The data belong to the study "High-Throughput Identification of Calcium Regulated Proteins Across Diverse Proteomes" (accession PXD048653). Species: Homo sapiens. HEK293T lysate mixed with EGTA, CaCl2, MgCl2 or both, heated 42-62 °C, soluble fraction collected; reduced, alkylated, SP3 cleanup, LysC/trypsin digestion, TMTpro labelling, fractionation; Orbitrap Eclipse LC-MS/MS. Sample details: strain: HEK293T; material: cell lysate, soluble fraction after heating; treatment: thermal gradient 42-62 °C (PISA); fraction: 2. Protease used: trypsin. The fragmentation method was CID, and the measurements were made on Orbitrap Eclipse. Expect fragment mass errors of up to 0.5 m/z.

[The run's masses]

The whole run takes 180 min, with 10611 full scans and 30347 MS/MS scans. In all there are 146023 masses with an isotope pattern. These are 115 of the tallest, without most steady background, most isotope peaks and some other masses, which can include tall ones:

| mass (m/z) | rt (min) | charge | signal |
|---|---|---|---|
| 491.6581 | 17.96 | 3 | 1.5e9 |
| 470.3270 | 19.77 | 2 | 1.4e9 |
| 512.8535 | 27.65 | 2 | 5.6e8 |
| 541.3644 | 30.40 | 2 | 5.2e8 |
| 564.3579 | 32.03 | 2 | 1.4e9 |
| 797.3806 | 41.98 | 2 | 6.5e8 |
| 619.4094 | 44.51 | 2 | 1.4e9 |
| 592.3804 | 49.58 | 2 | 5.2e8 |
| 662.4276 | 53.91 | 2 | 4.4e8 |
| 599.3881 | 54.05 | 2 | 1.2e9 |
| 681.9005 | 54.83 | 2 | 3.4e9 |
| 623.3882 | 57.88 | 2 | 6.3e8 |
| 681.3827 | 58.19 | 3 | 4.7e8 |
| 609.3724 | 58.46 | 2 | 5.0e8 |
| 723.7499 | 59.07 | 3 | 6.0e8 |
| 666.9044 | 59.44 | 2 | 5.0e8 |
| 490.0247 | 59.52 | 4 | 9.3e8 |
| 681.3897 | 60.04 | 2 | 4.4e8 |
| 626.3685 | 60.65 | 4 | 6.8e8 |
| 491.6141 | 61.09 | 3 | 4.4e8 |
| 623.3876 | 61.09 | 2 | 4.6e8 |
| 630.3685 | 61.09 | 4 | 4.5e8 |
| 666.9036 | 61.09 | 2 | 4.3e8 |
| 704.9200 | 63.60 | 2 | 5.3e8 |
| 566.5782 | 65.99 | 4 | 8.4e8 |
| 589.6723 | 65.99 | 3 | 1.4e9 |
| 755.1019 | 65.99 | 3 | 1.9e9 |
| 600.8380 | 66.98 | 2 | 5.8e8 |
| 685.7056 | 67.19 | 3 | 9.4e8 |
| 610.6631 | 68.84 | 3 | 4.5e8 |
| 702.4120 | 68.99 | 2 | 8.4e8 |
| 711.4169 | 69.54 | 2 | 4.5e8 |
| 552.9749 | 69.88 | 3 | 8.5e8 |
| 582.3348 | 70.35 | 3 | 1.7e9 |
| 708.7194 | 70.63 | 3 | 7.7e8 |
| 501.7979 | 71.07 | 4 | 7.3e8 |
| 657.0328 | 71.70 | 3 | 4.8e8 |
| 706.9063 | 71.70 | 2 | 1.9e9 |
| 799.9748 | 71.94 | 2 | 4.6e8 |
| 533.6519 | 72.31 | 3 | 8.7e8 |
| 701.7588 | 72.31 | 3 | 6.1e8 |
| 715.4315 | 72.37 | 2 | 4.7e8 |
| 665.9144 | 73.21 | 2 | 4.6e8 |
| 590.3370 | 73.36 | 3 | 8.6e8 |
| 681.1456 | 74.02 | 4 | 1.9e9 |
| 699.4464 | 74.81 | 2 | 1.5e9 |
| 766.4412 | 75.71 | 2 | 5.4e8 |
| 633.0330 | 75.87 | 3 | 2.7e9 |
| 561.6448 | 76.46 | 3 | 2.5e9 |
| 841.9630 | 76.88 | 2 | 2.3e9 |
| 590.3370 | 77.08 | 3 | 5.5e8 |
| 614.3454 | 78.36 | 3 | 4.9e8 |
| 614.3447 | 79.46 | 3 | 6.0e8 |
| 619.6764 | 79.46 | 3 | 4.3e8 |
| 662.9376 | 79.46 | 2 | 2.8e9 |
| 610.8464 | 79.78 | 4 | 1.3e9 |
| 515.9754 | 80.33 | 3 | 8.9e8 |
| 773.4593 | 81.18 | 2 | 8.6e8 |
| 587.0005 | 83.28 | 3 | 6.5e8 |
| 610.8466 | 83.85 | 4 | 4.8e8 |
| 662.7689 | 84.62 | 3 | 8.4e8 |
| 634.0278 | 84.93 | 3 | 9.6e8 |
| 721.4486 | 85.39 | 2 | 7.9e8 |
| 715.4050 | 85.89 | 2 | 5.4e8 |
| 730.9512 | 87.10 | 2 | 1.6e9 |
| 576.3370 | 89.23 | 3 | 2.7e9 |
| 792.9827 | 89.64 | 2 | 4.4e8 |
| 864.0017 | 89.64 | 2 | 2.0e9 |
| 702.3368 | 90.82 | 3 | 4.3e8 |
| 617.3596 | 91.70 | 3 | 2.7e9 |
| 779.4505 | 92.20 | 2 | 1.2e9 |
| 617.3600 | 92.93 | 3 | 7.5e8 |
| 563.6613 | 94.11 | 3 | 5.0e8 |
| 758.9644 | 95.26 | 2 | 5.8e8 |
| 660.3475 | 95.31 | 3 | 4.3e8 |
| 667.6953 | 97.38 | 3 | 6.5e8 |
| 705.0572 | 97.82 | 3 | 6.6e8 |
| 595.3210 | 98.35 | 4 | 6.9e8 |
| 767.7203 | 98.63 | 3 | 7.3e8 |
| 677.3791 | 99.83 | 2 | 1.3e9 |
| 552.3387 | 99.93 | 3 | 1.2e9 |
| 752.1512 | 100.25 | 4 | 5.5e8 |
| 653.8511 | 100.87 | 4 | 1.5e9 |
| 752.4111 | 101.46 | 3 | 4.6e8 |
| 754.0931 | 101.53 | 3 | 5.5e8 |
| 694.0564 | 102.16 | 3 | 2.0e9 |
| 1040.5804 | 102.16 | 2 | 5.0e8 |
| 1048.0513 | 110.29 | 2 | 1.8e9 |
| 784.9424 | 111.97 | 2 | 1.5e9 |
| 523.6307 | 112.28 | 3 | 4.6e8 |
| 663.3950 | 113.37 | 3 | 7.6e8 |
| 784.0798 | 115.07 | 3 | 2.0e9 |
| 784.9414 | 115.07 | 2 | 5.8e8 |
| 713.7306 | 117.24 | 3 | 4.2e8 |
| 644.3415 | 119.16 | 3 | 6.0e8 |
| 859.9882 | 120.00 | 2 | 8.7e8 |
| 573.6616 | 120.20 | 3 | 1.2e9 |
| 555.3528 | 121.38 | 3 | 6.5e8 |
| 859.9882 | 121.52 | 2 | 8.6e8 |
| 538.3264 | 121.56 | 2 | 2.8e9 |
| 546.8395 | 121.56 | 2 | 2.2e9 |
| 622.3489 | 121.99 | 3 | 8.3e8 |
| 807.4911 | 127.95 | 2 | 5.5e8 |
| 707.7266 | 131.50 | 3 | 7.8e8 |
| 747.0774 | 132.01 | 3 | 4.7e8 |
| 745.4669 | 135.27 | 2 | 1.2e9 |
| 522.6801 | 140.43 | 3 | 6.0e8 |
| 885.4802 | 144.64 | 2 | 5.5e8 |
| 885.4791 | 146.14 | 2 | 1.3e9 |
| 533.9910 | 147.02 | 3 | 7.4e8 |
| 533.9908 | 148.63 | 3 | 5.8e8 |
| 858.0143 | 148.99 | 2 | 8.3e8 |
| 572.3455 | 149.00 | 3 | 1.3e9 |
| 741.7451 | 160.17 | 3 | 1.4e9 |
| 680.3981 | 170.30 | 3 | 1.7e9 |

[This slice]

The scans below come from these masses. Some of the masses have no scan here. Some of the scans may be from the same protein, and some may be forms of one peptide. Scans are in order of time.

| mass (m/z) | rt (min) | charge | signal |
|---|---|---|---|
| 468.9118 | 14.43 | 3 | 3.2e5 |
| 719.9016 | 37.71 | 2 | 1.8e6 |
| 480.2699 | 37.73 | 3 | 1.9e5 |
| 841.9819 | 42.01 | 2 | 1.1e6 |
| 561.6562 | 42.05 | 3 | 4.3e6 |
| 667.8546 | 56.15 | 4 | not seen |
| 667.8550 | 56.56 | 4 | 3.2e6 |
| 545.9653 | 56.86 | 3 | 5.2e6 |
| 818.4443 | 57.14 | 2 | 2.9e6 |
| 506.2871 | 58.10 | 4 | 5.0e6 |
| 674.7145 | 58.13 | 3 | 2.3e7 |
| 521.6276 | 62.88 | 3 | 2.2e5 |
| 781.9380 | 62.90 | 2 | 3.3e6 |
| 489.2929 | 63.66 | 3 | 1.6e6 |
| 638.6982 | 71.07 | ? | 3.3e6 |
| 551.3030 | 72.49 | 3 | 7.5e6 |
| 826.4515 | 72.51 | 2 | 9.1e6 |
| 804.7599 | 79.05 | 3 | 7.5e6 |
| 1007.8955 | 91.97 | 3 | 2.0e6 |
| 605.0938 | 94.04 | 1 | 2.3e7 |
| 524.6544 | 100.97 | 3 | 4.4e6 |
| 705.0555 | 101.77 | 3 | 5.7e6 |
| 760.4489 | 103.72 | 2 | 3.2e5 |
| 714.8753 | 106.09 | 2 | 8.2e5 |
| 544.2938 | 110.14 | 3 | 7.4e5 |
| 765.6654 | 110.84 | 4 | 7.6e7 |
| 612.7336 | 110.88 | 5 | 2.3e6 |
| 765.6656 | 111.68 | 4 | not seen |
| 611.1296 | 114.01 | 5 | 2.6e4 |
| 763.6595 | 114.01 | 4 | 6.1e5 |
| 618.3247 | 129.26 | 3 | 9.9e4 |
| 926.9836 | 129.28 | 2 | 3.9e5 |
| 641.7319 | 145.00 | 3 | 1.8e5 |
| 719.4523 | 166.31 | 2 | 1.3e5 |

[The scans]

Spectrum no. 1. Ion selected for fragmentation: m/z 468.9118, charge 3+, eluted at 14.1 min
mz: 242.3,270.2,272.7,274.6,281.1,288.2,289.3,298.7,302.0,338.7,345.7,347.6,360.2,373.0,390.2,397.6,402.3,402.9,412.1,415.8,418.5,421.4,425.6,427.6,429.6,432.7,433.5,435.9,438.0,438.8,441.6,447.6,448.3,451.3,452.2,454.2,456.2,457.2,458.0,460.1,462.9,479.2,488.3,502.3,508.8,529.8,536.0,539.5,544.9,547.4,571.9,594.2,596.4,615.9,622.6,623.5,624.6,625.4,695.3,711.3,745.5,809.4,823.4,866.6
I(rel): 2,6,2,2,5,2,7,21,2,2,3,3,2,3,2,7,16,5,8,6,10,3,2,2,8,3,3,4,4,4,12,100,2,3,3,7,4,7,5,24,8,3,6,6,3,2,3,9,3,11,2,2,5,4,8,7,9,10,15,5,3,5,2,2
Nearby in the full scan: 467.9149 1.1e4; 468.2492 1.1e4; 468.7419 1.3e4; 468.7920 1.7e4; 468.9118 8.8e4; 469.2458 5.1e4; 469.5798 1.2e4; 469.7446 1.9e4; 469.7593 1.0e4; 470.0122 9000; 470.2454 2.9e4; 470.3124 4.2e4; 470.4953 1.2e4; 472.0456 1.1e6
Fragment assignments: y4++ = 270.2 | y2 = 289.3 | y5++ = 298.7 | y3 = 402.3 | b1 = 418.5 | y7++ = 429.6 | b6++ = 502.3 | y4 = 539.5 | b2 = 547.4 | y5 = 596.4 | b8++ = 615.9 | b4 = 809.4 | b5 = 866.6
Sequence: (+304.21)-LEM(+15.99)DGHLNR, near certain

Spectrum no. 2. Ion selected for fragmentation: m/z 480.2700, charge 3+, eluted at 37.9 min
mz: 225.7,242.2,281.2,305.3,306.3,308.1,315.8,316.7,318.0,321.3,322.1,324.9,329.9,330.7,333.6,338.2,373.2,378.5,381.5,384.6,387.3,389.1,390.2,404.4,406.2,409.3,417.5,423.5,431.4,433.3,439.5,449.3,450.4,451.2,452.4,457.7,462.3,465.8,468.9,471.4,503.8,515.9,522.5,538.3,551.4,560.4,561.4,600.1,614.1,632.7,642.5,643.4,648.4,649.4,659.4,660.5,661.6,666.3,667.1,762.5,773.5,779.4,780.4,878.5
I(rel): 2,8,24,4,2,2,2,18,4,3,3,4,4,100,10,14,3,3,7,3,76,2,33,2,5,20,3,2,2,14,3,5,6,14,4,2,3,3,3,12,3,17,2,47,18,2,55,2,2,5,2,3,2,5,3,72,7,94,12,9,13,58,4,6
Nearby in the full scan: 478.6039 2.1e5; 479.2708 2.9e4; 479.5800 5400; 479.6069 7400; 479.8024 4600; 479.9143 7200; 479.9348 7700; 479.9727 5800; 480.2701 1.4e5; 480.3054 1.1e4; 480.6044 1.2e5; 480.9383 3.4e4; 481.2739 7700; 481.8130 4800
Fragment assignments: b2++ = 281.2 | b3++ = 330.7 | y5++ = 333.6 | y2 = 338.2 | b4++ = 387.3 | y6++ = 390.2 | y3 = 409.3 | b1 = 433.3 | b5++ = 451.2 | y8++ = 503.8 | b6++ = 515.9 | y4 = 538.3 | b7++ = 551.4 | b2 = 561.4 | b3-NH3 = 643.4 | y5-H2O = 648.4 | b3 = 660.5 | b3 13C = 661.6 | y5 = 666.3 | y6-NH3 = 762.5 | b4 = 773.5 | y6 = 779.4 | y6 13C = 780.4 | y7 = 878.5
Sequence: (+304.21)-QQVLQEAYR, near certain

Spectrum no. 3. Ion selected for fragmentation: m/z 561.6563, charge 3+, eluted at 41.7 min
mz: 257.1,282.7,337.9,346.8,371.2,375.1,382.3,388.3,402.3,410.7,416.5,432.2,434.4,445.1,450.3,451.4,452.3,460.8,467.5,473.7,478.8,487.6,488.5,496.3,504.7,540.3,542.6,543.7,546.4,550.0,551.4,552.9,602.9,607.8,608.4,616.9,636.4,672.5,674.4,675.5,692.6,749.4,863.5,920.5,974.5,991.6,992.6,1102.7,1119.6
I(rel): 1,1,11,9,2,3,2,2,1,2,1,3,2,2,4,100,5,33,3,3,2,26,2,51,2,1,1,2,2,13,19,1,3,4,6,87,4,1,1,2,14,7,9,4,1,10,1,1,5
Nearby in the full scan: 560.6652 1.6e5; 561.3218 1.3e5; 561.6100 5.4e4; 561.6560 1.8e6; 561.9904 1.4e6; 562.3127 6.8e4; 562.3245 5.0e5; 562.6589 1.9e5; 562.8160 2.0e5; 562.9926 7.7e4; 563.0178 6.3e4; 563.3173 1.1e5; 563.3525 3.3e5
Fragment assignments: y3++ = 346.8 | b5++ = 432.2 | y1 = 451.4 | y1 13C = 452.3 | b6++ = 460.8 | b7-H2O++ = 487.6 | b7++ = 496.3 | b8-H2O++ = 551.4 | b9-H2O++ = 607.8 | b9++ = 616.9 | b3 = 636.4 | y3-NH3 = 675.5 | y3 = 692.6 | b4 = 749.4 | b5 = 863.5 | b6 = 920.5 | b7 = 991.6 | b7 13C = 992.6 | b8 = 1119.6
Sequence: (+304.21)-ESDLNGAQIK(+304.21), near certain

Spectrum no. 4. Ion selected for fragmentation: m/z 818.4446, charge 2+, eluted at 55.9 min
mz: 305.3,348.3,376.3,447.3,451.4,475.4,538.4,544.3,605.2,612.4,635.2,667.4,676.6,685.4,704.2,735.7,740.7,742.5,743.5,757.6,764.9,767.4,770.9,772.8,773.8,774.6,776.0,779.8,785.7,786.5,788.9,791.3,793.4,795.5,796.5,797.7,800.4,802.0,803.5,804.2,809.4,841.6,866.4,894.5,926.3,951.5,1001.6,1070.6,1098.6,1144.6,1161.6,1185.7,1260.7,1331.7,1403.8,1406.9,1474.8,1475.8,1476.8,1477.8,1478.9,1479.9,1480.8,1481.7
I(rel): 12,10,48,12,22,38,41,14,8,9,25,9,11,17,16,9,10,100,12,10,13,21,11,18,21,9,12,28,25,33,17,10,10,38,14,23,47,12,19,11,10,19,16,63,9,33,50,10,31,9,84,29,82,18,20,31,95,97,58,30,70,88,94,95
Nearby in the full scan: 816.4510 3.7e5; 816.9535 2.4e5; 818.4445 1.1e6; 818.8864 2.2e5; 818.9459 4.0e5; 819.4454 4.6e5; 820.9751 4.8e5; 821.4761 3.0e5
Fragment assignments: a1 = 348.3 | b1 = 376.3 | a2 = 447.3 | y1 = 451.4 | b2 = 475.4 | y2 = 538.4 | y3-H2O = 667.4 | y3 = 685.4 | y4 = 742.5 | y4 13C = 743.5 | a4 = 767.4 | b4 = 795.5 | b4 13C = 796.5 | prec-H2O++ = 809.4 | y5 = 841.6 | b5 = 894.5 | b6 = 951.5 | y6 = 1001.6 | a7 = 1070.6 | b7 = 1098.6 | y7-NH3 = 1144.6 | y7 = 1161.6 | b8 = 1185.7 | y8 = 1260.7
Sequence: (+304.21)-AVC(+57.02)C(+57.02)VGFSK(+304.21), near certain

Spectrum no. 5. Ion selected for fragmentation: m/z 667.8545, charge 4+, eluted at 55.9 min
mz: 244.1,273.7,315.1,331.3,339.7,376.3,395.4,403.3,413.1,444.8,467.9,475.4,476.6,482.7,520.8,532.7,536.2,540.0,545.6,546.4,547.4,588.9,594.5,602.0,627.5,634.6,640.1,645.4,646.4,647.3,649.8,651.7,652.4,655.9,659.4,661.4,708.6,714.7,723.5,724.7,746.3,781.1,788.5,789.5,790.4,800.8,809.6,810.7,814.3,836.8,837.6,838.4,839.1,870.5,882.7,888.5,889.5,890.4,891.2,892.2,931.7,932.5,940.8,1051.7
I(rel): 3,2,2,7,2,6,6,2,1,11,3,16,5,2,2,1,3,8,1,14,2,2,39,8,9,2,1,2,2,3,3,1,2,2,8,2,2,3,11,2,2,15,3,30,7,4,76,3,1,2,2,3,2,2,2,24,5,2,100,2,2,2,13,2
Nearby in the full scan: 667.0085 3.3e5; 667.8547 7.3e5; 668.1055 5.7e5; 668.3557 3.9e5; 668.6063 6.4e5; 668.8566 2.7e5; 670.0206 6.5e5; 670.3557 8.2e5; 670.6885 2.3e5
Fragment assignments: b1 = 376.3 | b6++ = 444.8 | y5++ = 467.9 | b2 = 475.4 | b3 = 546.4 | b3 13C = 547.4 | y12+++ = 594.5 | y7++ = 602.0 | y13+++ = 627.5 | y8++ = 659.4 | y9++ = 723.5 | y10++ = 781.1 | y4-NH3 = 788.5 | b5 = 789.5 | y11++ = 809.6 | b6 = 888.5 | b6 13C = 889.5 | y12++ = 891.2 | b14++ = 932.5 | y13++ = 940.8 | b7 = 1051.7
Sequence: (+304.21)-AVADQVYGDQDMHEVVRK(+304.21), near certain

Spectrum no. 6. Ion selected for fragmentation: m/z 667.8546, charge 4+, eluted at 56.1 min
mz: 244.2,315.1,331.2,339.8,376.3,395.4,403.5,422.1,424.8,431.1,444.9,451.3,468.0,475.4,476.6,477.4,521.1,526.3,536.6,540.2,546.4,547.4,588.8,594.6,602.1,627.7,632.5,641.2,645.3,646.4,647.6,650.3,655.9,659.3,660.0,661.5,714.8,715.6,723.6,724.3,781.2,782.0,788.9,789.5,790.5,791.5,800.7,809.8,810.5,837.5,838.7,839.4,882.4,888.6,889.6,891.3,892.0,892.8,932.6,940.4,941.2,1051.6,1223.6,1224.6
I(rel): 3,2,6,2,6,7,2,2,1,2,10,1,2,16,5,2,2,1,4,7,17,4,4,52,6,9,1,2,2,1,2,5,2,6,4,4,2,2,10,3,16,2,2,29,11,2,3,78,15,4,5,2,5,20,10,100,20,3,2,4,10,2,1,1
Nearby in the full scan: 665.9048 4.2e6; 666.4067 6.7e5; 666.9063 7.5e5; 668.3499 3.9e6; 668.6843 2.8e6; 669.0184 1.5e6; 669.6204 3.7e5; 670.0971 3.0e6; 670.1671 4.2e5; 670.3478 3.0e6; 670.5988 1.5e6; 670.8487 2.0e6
The same precursor as scan 5 and at about the same time. The peaks in common include scan 5's y8++, y9++, y10++, y11++, y12++, y12+++, y13++ and y13+++.
Fragment assignments: b1 = 376.3 | b6++ = 444.9 | b2 = 475.4 | y6++ = 536.6 | b3 = 546.4 | b3 13C = 547.4 | y12+++ = 594.6 | y7++ = 602.1 | y13+++ = 627.7 | y8++ = 659.3 | b4 = 661.5 | y9++ = 723.6 | y10++ = 781.2 | b5 = 789.5 | b5 13C = 790.5 | y11++ = 809.8 | b6 = 888.6 | b6 13C = 889.6 | y12++ = 891.3 | y13++ = 940.4 | b7 = 1051.6 | b9 = 1223.6
Sequence: (+304.21)-AVADQVYGDQDMHEVVRK(+304.21), near certain

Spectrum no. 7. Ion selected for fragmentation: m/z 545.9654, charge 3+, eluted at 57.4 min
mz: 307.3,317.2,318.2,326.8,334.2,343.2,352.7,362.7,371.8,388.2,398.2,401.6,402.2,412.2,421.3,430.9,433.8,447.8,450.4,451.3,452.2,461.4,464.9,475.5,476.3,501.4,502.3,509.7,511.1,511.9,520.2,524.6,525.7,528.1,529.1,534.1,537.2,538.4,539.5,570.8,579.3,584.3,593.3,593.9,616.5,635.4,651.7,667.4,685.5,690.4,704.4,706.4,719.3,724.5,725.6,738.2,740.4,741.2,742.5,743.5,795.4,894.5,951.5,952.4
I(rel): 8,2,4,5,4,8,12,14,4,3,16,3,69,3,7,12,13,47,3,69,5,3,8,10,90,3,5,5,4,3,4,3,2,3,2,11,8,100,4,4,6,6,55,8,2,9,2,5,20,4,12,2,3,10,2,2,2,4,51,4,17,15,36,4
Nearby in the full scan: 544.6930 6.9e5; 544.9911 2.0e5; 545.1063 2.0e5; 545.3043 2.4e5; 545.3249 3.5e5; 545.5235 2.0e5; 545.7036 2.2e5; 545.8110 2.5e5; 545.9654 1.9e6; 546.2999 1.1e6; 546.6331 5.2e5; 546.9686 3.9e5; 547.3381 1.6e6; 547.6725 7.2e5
Same neutral mass as scan 4, in a different charge state, but 2 min later. Recurring here: scan 4's b4, b5, b6, y1, y2, y3 and y4.
Fragment assignments: y3++ = 343.2 | y4-H2O++ = 362.7 | y4++ = 371.8 | b4++ = 398.2 | y5++ = 421.3 | b5++ = 447.8 | y1 = 451.3 | y1 13C = 452.2 | b6++ = 476.3 | y6++ = 501.4 | y2 = 538.4 | y2 13C = 539.5 | b8++ = 593.3 | b3 = 635.4 | y3-H2O = 667.4 | y3 = 685.5 | y4 = 742.5 | y4 13C = 743.5 | b4 = 795.4 | b5 = 894.5 | b6 = 951.5 | b6 13C = 952.4
Sequence: (+304.21)-AVC(+57.02)C(+57.02)VGFSK(+304.21), near certain

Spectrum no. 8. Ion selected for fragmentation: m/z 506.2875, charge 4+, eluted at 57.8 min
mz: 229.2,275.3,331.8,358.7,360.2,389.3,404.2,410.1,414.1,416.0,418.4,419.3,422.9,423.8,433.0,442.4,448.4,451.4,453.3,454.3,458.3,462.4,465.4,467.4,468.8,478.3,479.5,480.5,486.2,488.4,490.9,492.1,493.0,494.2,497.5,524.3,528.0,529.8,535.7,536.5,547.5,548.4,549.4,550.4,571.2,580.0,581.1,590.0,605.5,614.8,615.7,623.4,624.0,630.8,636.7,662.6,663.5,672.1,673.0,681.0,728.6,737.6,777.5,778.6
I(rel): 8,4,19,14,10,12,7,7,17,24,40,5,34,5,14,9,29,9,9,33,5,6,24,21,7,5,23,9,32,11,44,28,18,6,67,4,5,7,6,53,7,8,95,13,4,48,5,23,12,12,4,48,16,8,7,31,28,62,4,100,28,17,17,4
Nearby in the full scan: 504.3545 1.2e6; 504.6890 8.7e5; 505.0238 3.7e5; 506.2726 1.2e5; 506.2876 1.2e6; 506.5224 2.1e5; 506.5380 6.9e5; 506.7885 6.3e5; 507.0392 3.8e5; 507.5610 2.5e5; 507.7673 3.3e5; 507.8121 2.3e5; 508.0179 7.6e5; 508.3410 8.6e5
Fragment assignments: b1 = 418.4 | b1 13C = 419.3 | y4++ = 422.9 | y1 = 451.4 | b6-H2O++ = 467.4 | y5++ = 479.5 | y6++ = 536.5 | b2 = 549.4 | b2 13C = 550.4 | y7++ = 580.0 | b8++ = 590.0 | y8++ = 623.4 | b3 = 662.6 | y9++ = 681.0 | y10++ = 737.6 | b4 = 777.5 | b4 13C = 778.6
Sequence: (+304.21)-IMLDSSNLQHQK(+304.21), near certain

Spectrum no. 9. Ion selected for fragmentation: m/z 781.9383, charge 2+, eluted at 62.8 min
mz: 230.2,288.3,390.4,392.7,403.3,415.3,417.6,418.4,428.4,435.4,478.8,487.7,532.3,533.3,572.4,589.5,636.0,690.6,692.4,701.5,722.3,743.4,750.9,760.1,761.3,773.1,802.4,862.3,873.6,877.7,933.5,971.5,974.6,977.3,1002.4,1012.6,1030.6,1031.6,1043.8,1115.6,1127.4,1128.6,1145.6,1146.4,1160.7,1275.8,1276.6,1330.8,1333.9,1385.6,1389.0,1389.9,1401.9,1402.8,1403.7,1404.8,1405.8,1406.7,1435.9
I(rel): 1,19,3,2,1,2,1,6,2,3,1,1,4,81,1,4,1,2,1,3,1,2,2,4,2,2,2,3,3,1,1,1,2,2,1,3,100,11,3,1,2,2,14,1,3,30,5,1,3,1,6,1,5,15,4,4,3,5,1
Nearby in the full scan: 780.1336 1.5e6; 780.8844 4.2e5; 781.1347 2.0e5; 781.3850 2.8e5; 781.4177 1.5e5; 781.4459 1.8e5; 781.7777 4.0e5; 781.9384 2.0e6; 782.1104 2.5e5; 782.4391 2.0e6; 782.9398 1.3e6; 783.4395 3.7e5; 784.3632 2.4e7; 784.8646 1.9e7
Fragment assignments: y2 = 288.3 | a1 = 390.4 | b1 = 418.4 | b2 = 533.3 | y5 = 589.5 | y6 = 690.6 | b4 = 701.5 | b5 = 802.4 | b6 = 873.6 | b7 = 974.6 | y10-H2O = 1012.6 | y10 = 1030.6 | y10 13C = 1031.6 | y11 = 1145.6 | b9 = 1160.7 | b10 = 1275.8 | b10 13C = 1276.6 | b11 = 1389.0 | b11 13C = 1389.9
Sequence: (+304.21)-IDPATATSVDLR, near certain

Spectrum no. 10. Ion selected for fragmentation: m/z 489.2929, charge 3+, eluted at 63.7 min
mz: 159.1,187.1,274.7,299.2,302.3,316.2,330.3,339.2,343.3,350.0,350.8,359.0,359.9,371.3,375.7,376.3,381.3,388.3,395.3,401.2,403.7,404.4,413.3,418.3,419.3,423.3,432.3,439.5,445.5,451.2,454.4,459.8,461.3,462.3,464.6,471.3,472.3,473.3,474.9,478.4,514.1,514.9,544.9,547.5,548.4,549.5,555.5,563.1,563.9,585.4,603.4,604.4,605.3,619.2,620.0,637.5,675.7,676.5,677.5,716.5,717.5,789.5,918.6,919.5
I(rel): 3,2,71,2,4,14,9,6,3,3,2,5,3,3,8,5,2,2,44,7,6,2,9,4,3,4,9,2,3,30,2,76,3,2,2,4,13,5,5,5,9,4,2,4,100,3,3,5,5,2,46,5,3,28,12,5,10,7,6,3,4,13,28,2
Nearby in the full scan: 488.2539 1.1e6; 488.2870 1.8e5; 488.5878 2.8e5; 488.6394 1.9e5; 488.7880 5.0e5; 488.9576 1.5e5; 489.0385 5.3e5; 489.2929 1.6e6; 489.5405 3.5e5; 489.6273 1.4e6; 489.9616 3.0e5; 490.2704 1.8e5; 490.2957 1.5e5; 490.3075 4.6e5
Fragment assignments: Imm-W = 159.1 | y2++ = 274.7 | b4++ = 395.3 | y4++ = 432.3 | y1 or b5-H2O++ = 451.2 | b5++ = 459.8 | b2-H2O = 472.3 | y2 = 548.4 | y2 13C = 549.5 | b3 = 603.4 | b3 13C = 604.4 | b4 = 789.5 | b5 = 918.6 | b5 13C = 919.5
Sequence: (+304.21)-NALWEPK(+304.21), near certain

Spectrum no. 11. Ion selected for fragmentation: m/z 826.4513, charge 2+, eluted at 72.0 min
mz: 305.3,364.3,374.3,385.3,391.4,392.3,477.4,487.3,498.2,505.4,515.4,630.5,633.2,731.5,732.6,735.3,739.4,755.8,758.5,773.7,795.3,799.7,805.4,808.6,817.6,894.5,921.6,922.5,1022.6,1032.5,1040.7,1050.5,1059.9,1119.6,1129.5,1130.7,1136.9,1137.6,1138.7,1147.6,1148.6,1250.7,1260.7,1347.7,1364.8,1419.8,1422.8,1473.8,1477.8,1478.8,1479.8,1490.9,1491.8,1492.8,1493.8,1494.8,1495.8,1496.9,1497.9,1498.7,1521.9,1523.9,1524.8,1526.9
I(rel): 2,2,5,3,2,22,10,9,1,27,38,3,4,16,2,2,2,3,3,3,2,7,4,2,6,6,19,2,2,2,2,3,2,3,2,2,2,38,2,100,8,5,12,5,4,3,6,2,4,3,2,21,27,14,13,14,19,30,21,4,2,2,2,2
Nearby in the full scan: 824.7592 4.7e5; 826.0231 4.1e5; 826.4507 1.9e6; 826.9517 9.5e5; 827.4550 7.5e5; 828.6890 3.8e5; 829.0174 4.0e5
Fragment assignments: a1 = 364.3 | y3-NH3 = 385.3 | b1 = 392.3 | a2 = 477.4 | b2-H2O = 487.3 | b2 = 505.4 | y4 = 515.4 | y5 = 630.5 | b4 = 731.5 | b4 13C = 732.6 | y6 = 758.5 | prec-H2O++ = 817.6 | b5 = 894.5 | y7 = 921.6 | y7 13C = 922.5 | b6 = 1022.6 | y8-H2O = 1032.5 | y8 = 1050.5 | b7-H2O = 1119.6 | b7 = 1137.6 | b7 13C = 1138.7 | y9 = 1147.6 | y9 13C = 1148.6 | b8 = 1250.7 | y10 = 1260.7 | b9-NH3 = 1347.7 | b9 = 1364.8 | b10 = 1477.8 | b10 13C = 1478.8
Sequence: (+304.21)-SIPEYQDINLR, near certain

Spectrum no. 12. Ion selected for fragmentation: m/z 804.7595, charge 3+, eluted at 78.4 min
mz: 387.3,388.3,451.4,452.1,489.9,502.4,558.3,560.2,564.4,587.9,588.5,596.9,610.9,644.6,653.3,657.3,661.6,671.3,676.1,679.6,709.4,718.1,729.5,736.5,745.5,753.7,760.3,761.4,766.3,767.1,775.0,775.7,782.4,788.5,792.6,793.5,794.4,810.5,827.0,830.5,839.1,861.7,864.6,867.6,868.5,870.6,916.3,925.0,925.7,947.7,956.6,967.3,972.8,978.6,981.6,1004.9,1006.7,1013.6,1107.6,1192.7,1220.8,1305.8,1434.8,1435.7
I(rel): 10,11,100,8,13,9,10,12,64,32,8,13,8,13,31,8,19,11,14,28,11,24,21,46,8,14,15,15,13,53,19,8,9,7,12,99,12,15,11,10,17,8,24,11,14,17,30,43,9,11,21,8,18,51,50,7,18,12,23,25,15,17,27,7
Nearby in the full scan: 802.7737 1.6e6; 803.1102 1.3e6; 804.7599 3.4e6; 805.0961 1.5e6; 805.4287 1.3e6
Fragment assignments: b3 = 387.3 | y1 = 451.4 | y7++ = 489.9 | b5 = 558.3 | y2 = 564.4 | b8-H2O++ = 587.9 | b8++ = 596.9 | y9++ = 610.9 | b9-H2O++ = 644.6 | b9++ = 653.3 | y14+++ = 676.1 | y3 = 679.6 | b10++ = 718.1 | y15+++ = 729.5 | y4 = 736.5 | b7 = 760.3 | y16+++ = 767.1 | b11++ = 775.0 | y5 = 793.5 | y5 13C = 794.4 | b12++ = 810.5 | y10++ = 827.0 | b13++ = 839.1 | y11-H2O++ = 861.7 | y6 = 864.6 | b14++ = 867.6 | y11++ = 870.6 | b15++ = 925.0 | y13++ = 956.6 | y7 = 978.6 | b16++ = 981.6 | y14-H2O++ = 1004.9 | y14++ = 1013.6 | y8 = 1107.6 | b8 = 1192.7 | y9 = 1220.8 | b9 = 1305.8 | b10 = 1434.8 | b10 13C = 1435.7
Sequence: (+42.01)-ALC(+57.02)NGDSK(+304.21)LENAGGDLK(+304.21), near certain

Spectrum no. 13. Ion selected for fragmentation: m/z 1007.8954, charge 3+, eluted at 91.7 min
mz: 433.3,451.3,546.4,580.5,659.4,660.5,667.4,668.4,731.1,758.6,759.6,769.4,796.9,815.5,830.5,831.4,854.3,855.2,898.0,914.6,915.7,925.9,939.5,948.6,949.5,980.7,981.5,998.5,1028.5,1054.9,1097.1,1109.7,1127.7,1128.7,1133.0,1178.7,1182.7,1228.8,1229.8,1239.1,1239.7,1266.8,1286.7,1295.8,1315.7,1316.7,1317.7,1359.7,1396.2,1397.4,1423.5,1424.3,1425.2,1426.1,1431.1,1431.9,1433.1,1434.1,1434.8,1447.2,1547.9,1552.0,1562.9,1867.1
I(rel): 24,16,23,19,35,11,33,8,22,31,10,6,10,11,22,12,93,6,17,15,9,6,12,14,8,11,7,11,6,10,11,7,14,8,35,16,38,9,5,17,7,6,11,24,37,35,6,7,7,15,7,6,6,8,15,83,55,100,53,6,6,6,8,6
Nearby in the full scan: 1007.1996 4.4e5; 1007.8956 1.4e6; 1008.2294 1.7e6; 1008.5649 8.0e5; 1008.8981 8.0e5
Fragment assignments: b1 = 433.3 | y1 or y5++ = 451.3 | b2 = 546.4 | y2 = 580.5 | b3 = 659.4 | b3 13C = 660.5 | y3 = 667.4 | y3 13C = 668.4 | b8++ = 731.1 | b4 = 758.6 | b4 13C = 759.6 | b9++ = 796.9 | b5 = 815.5 | y4 = 830.5 | y4 13C = 831.4 | b10++ = 854.3 | b11++ = 898.0 | b6 = 914.6 | b6 13C = 915.7 | b12-H2O++ or b12-NH3++ = 939.5 | y6-H2O = 980.7 | y6-H2O 13C = 981.5 | y6 = 998.5 | y13++ = 1054.9 | b15++ = 1097.1 | y7-H2O = 1109.7 | y7 = 1127.7 | y7 13C = 1128.7 | y15++ = 1133.0 | y8 = 1228.8 | y17++ = 1239.1 | y9 = 1315.7 | y9 13C = 1316.7
Sequence: (+304.21)-QLIVGVNK(+304.21)MDSTEPAYSEK(+304.21), near certain

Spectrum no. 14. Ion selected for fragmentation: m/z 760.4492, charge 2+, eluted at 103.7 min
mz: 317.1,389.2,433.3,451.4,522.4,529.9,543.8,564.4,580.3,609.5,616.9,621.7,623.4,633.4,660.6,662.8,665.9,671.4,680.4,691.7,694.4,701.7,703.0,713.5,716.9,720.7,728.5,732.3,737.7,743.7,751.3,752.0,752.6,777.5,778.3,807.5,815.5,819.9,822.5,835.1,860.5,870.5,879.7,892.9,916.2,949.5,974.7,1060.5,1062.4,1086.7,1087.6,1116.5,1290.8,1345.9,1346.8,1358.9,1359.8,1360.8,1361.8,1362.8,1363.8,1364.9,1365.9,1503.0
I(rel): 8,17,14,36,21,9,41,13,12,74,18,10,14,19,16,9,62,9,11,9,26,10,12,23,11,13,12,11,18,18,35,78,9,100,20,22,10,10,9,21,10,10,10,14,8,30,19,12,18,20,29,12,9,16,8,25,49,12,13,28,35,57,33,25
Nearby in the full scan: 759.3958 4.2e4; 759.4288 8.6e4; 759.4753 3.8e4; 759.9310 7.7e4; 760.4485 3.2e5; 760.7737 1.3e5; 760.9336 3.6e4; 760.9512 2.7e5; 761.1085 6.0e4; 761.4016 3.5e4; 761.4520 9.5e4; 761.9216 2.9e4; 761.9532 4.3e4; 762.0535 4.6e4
Fragment assignments: b1 = 433.3 | b3 = 660.6 | y6 = 713.5 | prec-H2O++ = 751.3 | b4 = 807.5 | y7 = 860.5 | y8 = 974.7 | y9 = 1087.6 | b9 = 1345.9 | b9 13C = 1346.8
Sequence: (+304.21)-QINFPTNLIR, near certain

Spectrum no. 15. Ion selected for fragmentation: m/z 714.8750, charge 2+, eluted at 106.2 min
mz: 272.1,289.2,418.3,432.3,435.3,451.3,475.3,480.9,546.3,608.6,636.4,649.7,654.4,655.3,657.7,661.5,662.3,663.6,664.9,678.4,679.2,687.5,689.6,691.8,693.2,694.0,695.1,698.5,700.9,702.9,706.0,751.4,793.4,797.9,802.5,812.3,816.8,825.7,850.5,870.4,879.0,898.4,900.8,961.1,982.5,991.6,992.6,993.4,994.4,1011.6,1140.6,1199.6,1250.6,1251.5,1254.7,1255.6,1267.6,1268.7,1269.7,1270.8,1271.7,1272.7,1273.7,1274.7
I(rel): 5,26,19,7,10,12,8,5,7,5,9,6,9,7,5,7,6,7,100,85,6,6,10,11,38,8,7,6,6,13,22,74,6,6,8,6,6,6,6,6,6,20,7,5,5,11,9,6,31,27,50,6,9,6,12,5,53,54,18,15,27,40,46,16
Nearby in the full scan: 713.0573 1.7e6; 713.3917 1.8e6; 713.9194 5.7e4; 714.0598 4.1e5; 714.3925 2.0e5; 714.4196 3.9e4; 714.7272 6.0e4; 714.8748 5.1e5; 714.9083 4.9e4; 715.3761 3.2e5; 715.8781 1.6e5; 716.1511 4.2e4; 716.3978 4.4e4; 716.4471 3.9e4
Fragment assignments: y2-NH3 = 272.1 | y2 = 289.2 | y3 or b1 = 418.3 | b2 = 636.4 | y5 = 678.4 | y5 13C = 679.2 | prec-H2O++ = 706.0 | b3 = 751.4 | y6 = 793.4 | b4 = 898.4 | b5 or y7 = 1011.6 | b6 = 1140.6 | b7 = 1254.7 | b7 13C = 1255.6
Sequence: (+304.21)-LW(+31.99)DFIENR, very likely

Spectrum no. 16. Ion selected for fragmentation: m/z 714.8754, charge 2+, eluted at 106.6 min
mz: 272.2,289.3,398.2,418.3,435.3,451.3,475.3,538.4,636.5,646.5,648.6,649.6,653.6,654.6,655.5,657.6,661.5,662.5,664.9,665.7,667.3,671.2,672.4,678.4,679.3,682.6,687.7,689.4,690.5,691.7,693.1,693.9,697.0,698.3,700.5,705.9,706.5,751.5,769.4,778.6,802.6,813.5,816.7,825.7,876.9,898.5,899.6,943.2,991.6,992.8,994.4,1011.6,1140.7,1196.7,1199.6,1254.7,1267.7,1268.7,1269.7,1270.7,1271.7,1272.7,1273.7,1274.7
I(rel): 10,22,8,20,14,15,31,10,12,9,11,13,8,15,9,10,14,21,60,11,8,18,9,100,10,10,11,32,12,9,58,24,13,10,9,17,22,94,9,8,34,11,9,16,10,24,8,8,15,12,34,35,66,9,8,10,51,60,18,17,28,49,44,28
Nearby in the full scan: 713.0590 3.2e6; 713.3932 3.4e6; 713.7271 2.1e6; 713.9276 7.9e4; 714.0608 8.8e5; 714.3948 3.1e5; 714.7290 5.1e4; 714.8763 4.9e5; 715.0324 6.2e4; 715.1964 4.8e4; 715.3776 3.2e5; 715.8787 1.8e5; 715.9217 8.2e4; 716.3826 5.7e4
Same precursor as scan 15 and at about the same time. Shared peaks include scan 15's b2, b3, b4, b6, b7, y2 and y5.
Fragment assignments: y2-NH3 = 272.2 | y2 = 289.3 | b1 or y3 = 418.3 | b2 = 636.5 | y5 = 678.4 | y5 13C = 679.3 | prec-H2O++ = 705.9 | b3 = 751.5 | b4 = 898.5 | b4 13C = 899.6 | y7-NH3 = 994.4 | y7 or b5 = 1011.6 | b6 = 1140.7 | b7 = 1254.7
Sequence: (+304.21)-LW(+31.99)DFIENR, very likely

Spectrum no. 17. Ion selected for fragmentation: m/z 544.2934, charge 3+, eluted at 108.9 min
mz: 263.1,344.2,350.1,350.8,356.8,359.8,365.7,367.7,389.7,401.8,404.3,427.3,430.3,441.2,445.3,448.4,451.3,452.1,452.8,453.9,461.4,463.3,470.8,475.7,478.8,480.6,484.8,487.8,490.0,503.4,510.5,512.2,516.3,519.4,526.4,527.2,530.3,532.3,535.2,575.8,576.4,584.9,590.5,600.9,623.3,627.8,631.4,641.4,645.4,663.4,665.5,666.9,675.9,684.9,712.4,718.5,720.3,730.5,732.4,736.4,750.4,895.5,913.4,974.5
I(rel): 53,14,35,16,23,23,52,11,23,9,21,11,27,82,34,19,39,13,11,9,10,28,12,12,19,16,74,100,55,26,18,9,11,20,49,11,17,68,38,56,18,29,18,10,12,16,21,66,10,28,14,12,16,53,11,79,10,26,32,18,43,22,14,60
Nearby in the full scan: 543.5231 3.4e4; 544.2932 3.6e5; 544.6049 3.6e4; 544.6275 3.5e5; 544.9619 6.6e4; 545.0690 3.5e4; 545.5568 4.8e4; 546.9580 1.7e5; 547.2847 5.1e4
Fragment assignments: y2 = 263.1 | y3 = 350.1 | b1 = 404.3 | y4 = 463.3 | b6++ = 484.8 | b2 = 503.4 | y5 = 576.4 | b8++ = 584.9 | b3 = 590.5 | b9++ = 641.4 | y6 = 663.4 | b10-H2O++ = 675.9 | b10++ = 684.9 | b4 = 718.5 | y7 = 750.4 | y8 = 913.4
Sequence: (+304.21)-VVSQYSSLLSPM(+15.99), very likely

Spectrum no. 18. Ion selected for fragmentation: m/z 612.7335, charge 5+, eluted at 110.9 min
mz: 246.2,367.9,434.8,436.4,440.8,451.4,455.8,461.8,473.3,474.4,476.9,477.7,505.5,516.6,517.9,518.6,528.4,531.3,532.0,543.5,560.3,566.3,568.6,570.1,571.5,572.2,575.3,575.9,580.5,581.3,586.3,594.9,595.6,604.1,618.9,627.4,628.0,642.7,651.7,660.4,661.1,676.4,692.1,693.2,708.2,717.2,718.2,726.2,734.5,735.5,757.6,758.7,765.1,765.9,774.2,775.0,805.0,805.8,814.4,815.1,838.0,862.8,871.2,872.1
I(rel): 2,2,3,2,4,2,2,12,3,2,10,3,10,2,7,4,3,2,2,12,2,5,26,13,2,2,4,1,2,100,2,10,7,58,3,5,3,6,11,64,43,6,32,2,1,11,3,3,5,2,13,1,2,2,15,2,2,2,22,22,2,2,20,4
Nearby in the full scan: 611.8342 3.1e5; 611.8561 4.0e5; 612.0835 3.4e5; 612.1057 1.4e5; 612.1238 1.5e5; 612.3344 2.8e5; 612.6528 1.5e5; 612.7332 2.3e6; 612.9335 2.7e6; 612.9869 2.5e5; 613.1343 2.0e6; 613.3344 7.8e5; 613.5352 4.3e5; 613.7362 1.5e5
Fragment assignments: b3++ = 476.9 | y2 = 566.3 | y7++ = 568.6 | b4++ = 570.1 | y8++ = 604.1 | y9++ = 660.4 | b6++ = 692.1 | y10++ = 717.2 | y4 = 734.5 | y4 13C = 735.5 | b7++ = 757.6 | y11++ = 774.2 | b8++ = 814.4 | b9++ or y5 = 871.2
Sequence: (+304.21)-SQK(+304.21)WDEMNILATYHPADK(+304.21), near certain

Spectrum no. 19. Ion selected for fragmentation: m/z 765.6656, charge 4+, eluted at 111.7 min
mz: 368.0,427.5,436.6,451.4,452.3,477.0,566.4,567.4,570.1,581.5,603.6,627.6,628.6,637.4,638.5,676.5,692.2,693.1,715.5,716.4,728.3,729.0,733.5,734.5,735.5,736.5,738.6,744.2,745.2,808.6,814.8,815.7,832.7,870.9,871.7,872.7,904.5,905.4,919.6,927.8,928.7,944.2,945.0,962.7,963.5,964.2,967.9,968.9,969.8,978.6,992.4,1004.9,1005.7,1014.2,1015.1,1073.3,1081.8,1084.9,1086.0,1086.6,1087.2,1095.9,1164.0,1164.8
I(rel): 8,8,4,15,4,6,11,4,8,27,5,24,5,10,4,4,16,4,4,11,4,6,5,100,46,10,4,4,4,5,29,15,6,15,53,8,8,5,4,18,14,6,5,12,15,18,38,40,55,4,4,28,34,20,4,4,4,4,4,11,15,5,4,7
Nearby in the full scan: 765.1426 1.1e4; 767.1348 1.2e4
Same neutral mass as scan 18, at another charge. Recurring here: that scan's b3++, b4++, b6++, b8++, y2 and y4.
Fragment assignments: y1 = 451.4 | y1 13C = 452.3 | b3++ = 477.0 | y2 = 566.4 | y2 13C = 567.4 | b4++ = 570.1 | b5++ = 627.6 | y3 = 637.4 | y3 13C = 638.5 | b6++ = 692.2 | y4-H2O = 716.4 | y4 = 734.5 | y4 13C = 735.5 | b8++ = 814.8 | b9++ or b17+++ = 870.9 | y5 = 871.7 | y5 13C = 872.7 | y13++ = 904.5 | b10++ = 927.8 | b11++ = 963.5 | b12-H2O++ or b12-NH3++ = 1004.9
Sequence: (+304.21)-SQK(+304.21)WDEMNILATYHPADK(+304.21), near certain

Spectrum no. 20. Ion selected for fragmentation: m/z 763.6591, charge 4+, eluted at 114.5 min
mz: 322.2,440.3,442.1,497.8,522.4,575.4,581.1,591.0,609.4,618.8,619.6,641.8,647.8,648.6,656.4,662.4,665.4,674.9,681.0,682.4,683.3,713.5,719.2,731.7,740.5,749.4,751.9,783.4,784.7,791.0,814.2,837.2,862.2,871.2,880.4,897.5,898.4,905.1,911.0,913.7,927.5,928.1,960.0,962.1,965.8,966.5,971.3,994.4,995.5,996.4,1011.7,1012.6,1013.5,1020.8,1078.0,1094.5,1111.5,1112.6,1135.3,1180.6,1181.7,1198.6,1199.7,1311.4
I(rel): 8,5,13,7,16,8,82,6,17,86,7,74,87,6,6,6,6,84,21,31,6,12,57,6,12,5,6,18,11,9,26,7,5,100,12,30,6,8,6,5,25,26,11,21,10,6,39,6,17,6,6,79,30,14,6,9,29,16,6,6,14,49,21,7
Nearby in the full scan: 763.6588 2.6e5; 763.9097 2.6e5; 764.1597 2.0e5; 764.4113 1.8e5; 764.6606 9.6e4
Fragment assignments: y2 = 322.2 | y4 = 522.4 | b10+++ = 581.1 | y10-H2O++ = 591.0 | b11+++ = 618.8 | y11++ = 656.4 | b6++ = 662.4 | y5-NH3 = 665.4 | b13+++ = 681.0 | y5 = 682.4 | y5 13C = 683.3 | y12++ = 713.5 | b14+++ = 719.2 | b8++ = 740.5 | y6 = 783.4 | b16+++ = 791.0 | b9++ = 814.2 | b10++ = 871.2 | y7-NH3 = 880.4 | y7 = 897.5 | y7 13C = 898.4 | b11++ = 927.5 | b20+++ = 960.0 | b12-H2O++ = 962.1 | b12++ = 971.3 | y8-H2O = 994.4 | y8-NH3 = 995.5 | y8-NH3 13C = 996.4 | b13-H2O++ = 1011.7 | y8 = 1012.6 | y8 13C = 1013.5 | b13++ = 1020.8 | y9-NH3 = 1094.5 | y9 = 1111.5 | y9 13C = 1112.6 | b15++ = 1135.3 | y10-H2O = 1180.6 | y10 = 1198.6 | y10 13C = 1199.7
Sequence: (+304.21)-K(+304.21)SVREDGVFNISVDNTC(+57.02)SLFR, near certain

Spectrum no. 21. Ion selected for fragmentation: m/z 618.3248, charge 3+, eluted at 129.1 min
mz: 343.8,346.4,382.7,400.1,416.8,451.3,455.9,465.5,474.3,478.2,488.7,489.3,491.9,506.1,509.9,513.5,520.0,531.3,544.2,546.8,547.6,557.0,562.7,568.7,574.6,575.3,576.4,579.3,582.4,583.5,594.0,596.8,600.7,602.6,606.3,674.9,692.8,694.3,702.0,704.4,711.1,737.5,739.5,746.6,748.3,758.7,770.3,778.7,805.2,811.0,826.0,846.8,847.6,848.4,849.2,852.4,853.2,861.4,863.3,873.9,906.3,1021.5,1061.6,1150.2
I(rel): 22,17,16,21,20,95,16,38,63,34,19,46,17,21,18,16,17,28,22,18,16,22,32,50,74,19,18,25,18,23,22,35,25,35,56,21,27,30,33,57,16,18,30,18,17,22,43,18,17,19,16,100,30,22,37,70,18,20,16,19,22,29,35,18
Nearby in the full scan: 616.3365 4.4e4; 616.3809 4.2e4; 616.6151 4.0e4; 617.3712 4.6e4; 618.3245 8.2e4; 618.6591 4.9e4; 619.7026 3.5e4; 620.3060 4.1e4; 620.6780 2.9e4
Fragment assignments: b2 = 489.3 | b8++ = 531.3 | y5 = 582.4 | b11++ = 694.3 | b4 = 704.4 | b12++ = 737.5 | b14-H2O++ = 852.4 | b14++ = 861.4 | y10 = 1021.5 | b8 = 1061.6
Sequence: (+304.21)-ALSQQDGGPLDSTFI, very likely

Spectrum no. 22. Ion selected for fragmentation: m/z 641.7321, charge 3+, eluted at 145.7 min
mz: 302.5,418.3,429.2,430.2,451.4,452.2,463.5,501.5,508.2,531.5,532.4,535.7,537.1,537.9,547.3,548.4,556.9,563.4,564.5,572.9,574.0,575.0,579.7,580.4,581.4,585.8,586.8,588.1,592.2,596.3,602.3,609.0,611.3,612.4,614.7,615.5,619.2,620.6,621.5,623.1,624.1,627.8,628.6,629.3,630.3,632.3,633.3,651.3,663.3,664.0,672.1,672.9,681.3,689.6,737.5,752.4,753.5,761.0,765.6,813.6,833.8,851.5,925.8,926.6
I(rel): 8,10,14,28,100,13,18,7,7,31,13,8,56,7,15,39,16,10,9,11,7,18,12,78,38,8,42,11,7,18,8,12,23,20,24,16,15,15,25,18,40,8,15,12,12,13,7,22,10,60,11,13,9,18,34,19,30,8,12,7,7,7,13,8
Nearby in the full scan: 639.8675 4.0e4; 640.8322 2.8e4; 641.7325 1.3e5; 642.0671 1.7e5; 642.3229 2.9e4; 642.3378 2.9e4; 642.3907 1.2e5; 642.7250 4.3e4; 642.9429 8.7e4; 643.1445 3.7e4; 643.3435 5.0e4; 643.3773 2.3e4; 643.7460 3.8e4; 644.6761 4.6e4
Fragment assignments: b1 = 418.3 | y1 = 451.4 | y1 13C = 452.2 | b6++ = 463.5 | b2 = 531.5 | b2 13C = 532.4 | b7++ = 537.1 | y2 = 580.4 | y2 13C = 581.4 | b8++ = 586.8 | y8++ = 592.2 | y4 = 752.4 | y11++ = 753.5 | y5 = 851.5
Sequence: (+304.21)-ILIPALM(+15.99)VTAEK(+304.21), near certain

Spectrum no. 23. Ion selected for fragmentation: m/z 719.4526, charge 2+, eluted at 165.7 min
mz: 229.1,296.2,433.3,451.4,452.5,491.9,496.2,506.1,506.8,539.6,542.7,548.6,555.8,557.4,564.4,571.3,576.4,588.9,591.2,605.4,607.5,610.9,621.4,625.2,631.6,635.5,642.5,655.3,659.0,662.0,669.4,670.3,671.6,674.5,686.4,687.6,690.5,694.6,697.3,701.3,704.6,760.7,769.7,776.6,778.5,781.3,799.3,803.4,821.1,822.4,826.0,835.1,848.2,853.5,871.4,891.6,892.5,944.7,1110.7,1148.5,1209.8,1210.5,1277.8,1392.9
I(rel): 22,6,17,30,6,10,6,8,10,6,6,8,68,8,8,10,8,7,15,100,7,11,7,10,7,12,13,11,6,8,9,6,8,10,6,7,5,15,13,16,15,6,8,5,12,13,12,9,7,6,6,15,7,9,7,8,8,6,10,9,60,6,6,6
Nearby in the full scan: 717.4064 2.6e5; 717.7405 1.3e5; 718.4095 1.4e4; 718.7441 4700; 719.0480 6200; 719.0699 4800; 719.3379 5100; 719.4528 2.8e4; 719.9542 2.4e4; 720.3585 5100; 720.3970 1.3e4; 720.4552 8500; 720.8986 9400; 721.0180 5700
Fragment assignments: y2 = 229.1 | y5 = 555.8 | b4 = 669.4 | y7 = 769.7 | b8 = 1110.7 | b9 = 1209.8
Sequence: (+304.21)-GPLPTLQVVPL, very likely

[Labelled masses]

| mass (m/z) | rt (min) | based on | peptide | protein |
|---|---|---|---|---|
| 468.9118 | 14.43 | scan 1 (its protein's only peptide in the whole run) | (+304.21)-LEM(+15.99)DGHLNR | SDF4 (rests on one peptide) |
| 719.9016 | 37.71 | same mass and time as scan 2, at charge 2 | (+304.21)-QQVLQEAYR | AS3MT |
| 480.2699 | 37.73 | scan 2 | (+304.21)-QQVLQEAYR | AS3MT |
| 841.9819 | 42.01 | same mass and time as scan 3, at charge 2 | (+304.21)-ESDLNGAQIK(+304.21) | LMNB1 |
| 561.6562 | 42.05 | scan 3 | (+304.21)-ESDLNGAQIK(+304.21) | LMNB1 |
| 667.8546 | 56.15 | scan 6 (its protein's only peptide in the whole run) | (+304.21)-AVADQVYGDQDMHEVVRK(+304.21) | OTUD5 (rests on one peptide) |
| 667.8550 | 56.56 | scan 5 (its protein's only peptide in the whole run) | (+304.21)-AVADQVYGDQDMHEVVRK(+304.21) | OTUD5 (rests on one peptide) |
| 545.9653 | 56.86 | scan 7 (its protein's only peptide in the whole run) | (+304.21)-AVC(+57.02)C(+57.02)VGFSK(+304.21) | EML2 (rests on one peptide) |
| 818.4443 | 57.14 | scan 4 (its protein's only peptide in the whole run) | (+304.21)-AVC(+57.02)C(+57.02)VGFSK(+304.21) | EML2 (rests on one peptide) |
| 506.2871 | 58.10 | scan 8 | (+304.21)-IMLDSSNLQHQK(+304.21) | DIS3 |
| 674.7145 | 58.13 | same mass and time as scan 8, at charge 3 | (+304.21)-IMLDSSNLQHQK(+304.21) | DIS3 |
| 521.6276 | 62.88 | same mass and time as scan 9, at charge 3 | (+304.21)-IDPATATSVDLR | CCT4 |
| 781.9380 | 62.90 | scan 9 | (+304.21)-IDPATATSVDLR | CCT4 |
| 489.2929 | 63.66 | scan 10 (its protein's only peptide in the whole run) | (+304.21)-NALWEPK(+304.21) | C1D (rests on one peptide) |
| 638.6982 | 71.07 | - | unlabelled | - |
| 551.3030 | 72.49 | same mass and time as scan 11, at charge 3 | (+304.21)-SIPEYQDINLR | HLCS |
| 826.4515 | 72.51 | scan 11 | (+304.21)-SIPEYQDINLR | HLCS |
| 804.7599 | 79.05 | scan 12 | (+42.01)-ALC(+57.02)NGDSK(+304.21)LENAGGDLK(+304.21) | GMPS |
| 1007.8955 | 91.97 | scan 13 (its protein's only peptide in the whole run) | (+304.21)-QLIVGVNK(+304.21)MDSTEPAYSEK(+304.21) | EEF1A2 (rests on one peptide) |
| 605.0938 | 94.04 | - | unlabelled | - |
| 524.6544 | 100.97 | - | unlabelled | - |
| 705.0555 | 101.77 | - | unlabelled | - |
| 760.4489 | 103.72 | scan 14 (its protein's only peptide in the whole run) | (+304.21)-QINFPTNLIR | FBXL4 (rests on one peptide) |
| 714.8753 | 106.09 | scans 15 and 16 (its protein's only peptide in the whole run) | (+304.21)-LW(+31.99)DFIENR | MKRN2 (rests on one peptide) |
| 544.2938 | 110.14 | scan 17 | (+304.21)-VVSQYSSLLSPM(+15.99) | CCT4 |
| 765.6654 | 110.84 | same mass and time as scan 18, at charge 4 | (+304.21)-SQK(+304.21)WDEMNILATYHPADK(+304.21) | PPP1R2 |
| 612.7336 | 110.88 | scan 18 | (+304.21)-SQK(+304.21)WDEMNILATYHPADK(+304.21) | PPP1R2 |
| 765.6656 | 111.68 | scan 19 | (+304.21)-SQK(+304.21)WDEMNILATYHPADK(+304.21) | PPP1R2 |
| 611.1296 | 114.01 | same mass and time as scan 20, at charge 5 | (+304.21)-K(+304.21)SVREDGVFNISVDNTC(+57.02)SLFR | GMPS |
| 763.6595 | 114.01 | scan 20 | (+304.21)-K(+304.21)SVREDGVFNISVDNTC(+57.02)SLFR | GMPS |
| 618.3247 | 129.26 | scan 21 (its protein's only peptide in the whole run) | (+304.21)-ALSQQDGGPLDSTFI | SAPCD2 (rests on one peptide) |
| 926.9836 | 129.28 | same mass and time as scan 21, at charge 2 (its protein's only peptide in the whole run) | (+304.21)-ALSQQDGGPLDSTFI | SAPCD2 (rests on one peptide) |
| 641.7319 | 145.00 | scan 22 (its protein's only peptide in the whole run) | (+304.21)-ILIPALM(+15.99)VTAEK(+304.21) | EPHX2 (rests on one peptide) |
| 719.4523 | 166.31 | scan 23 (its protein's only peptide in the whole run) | (+304.21)-GPLPTLQVVPL | TRAF3IP2 (rests on one peptide) |

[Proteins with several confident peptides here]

- Scans 9 and 17: 2 peptides of T-complex protein 1 subunit delta (CCT4, P50991). These scans cover residues 175-186 and 195-206 of its 539 residues.
- Scans 12 and 20: 2 peptides of GMP synthase [glutamine-hydrolyzing] (GMPS, P49915). These scans cover residues 2-18 and 121-141 of its 693 residues.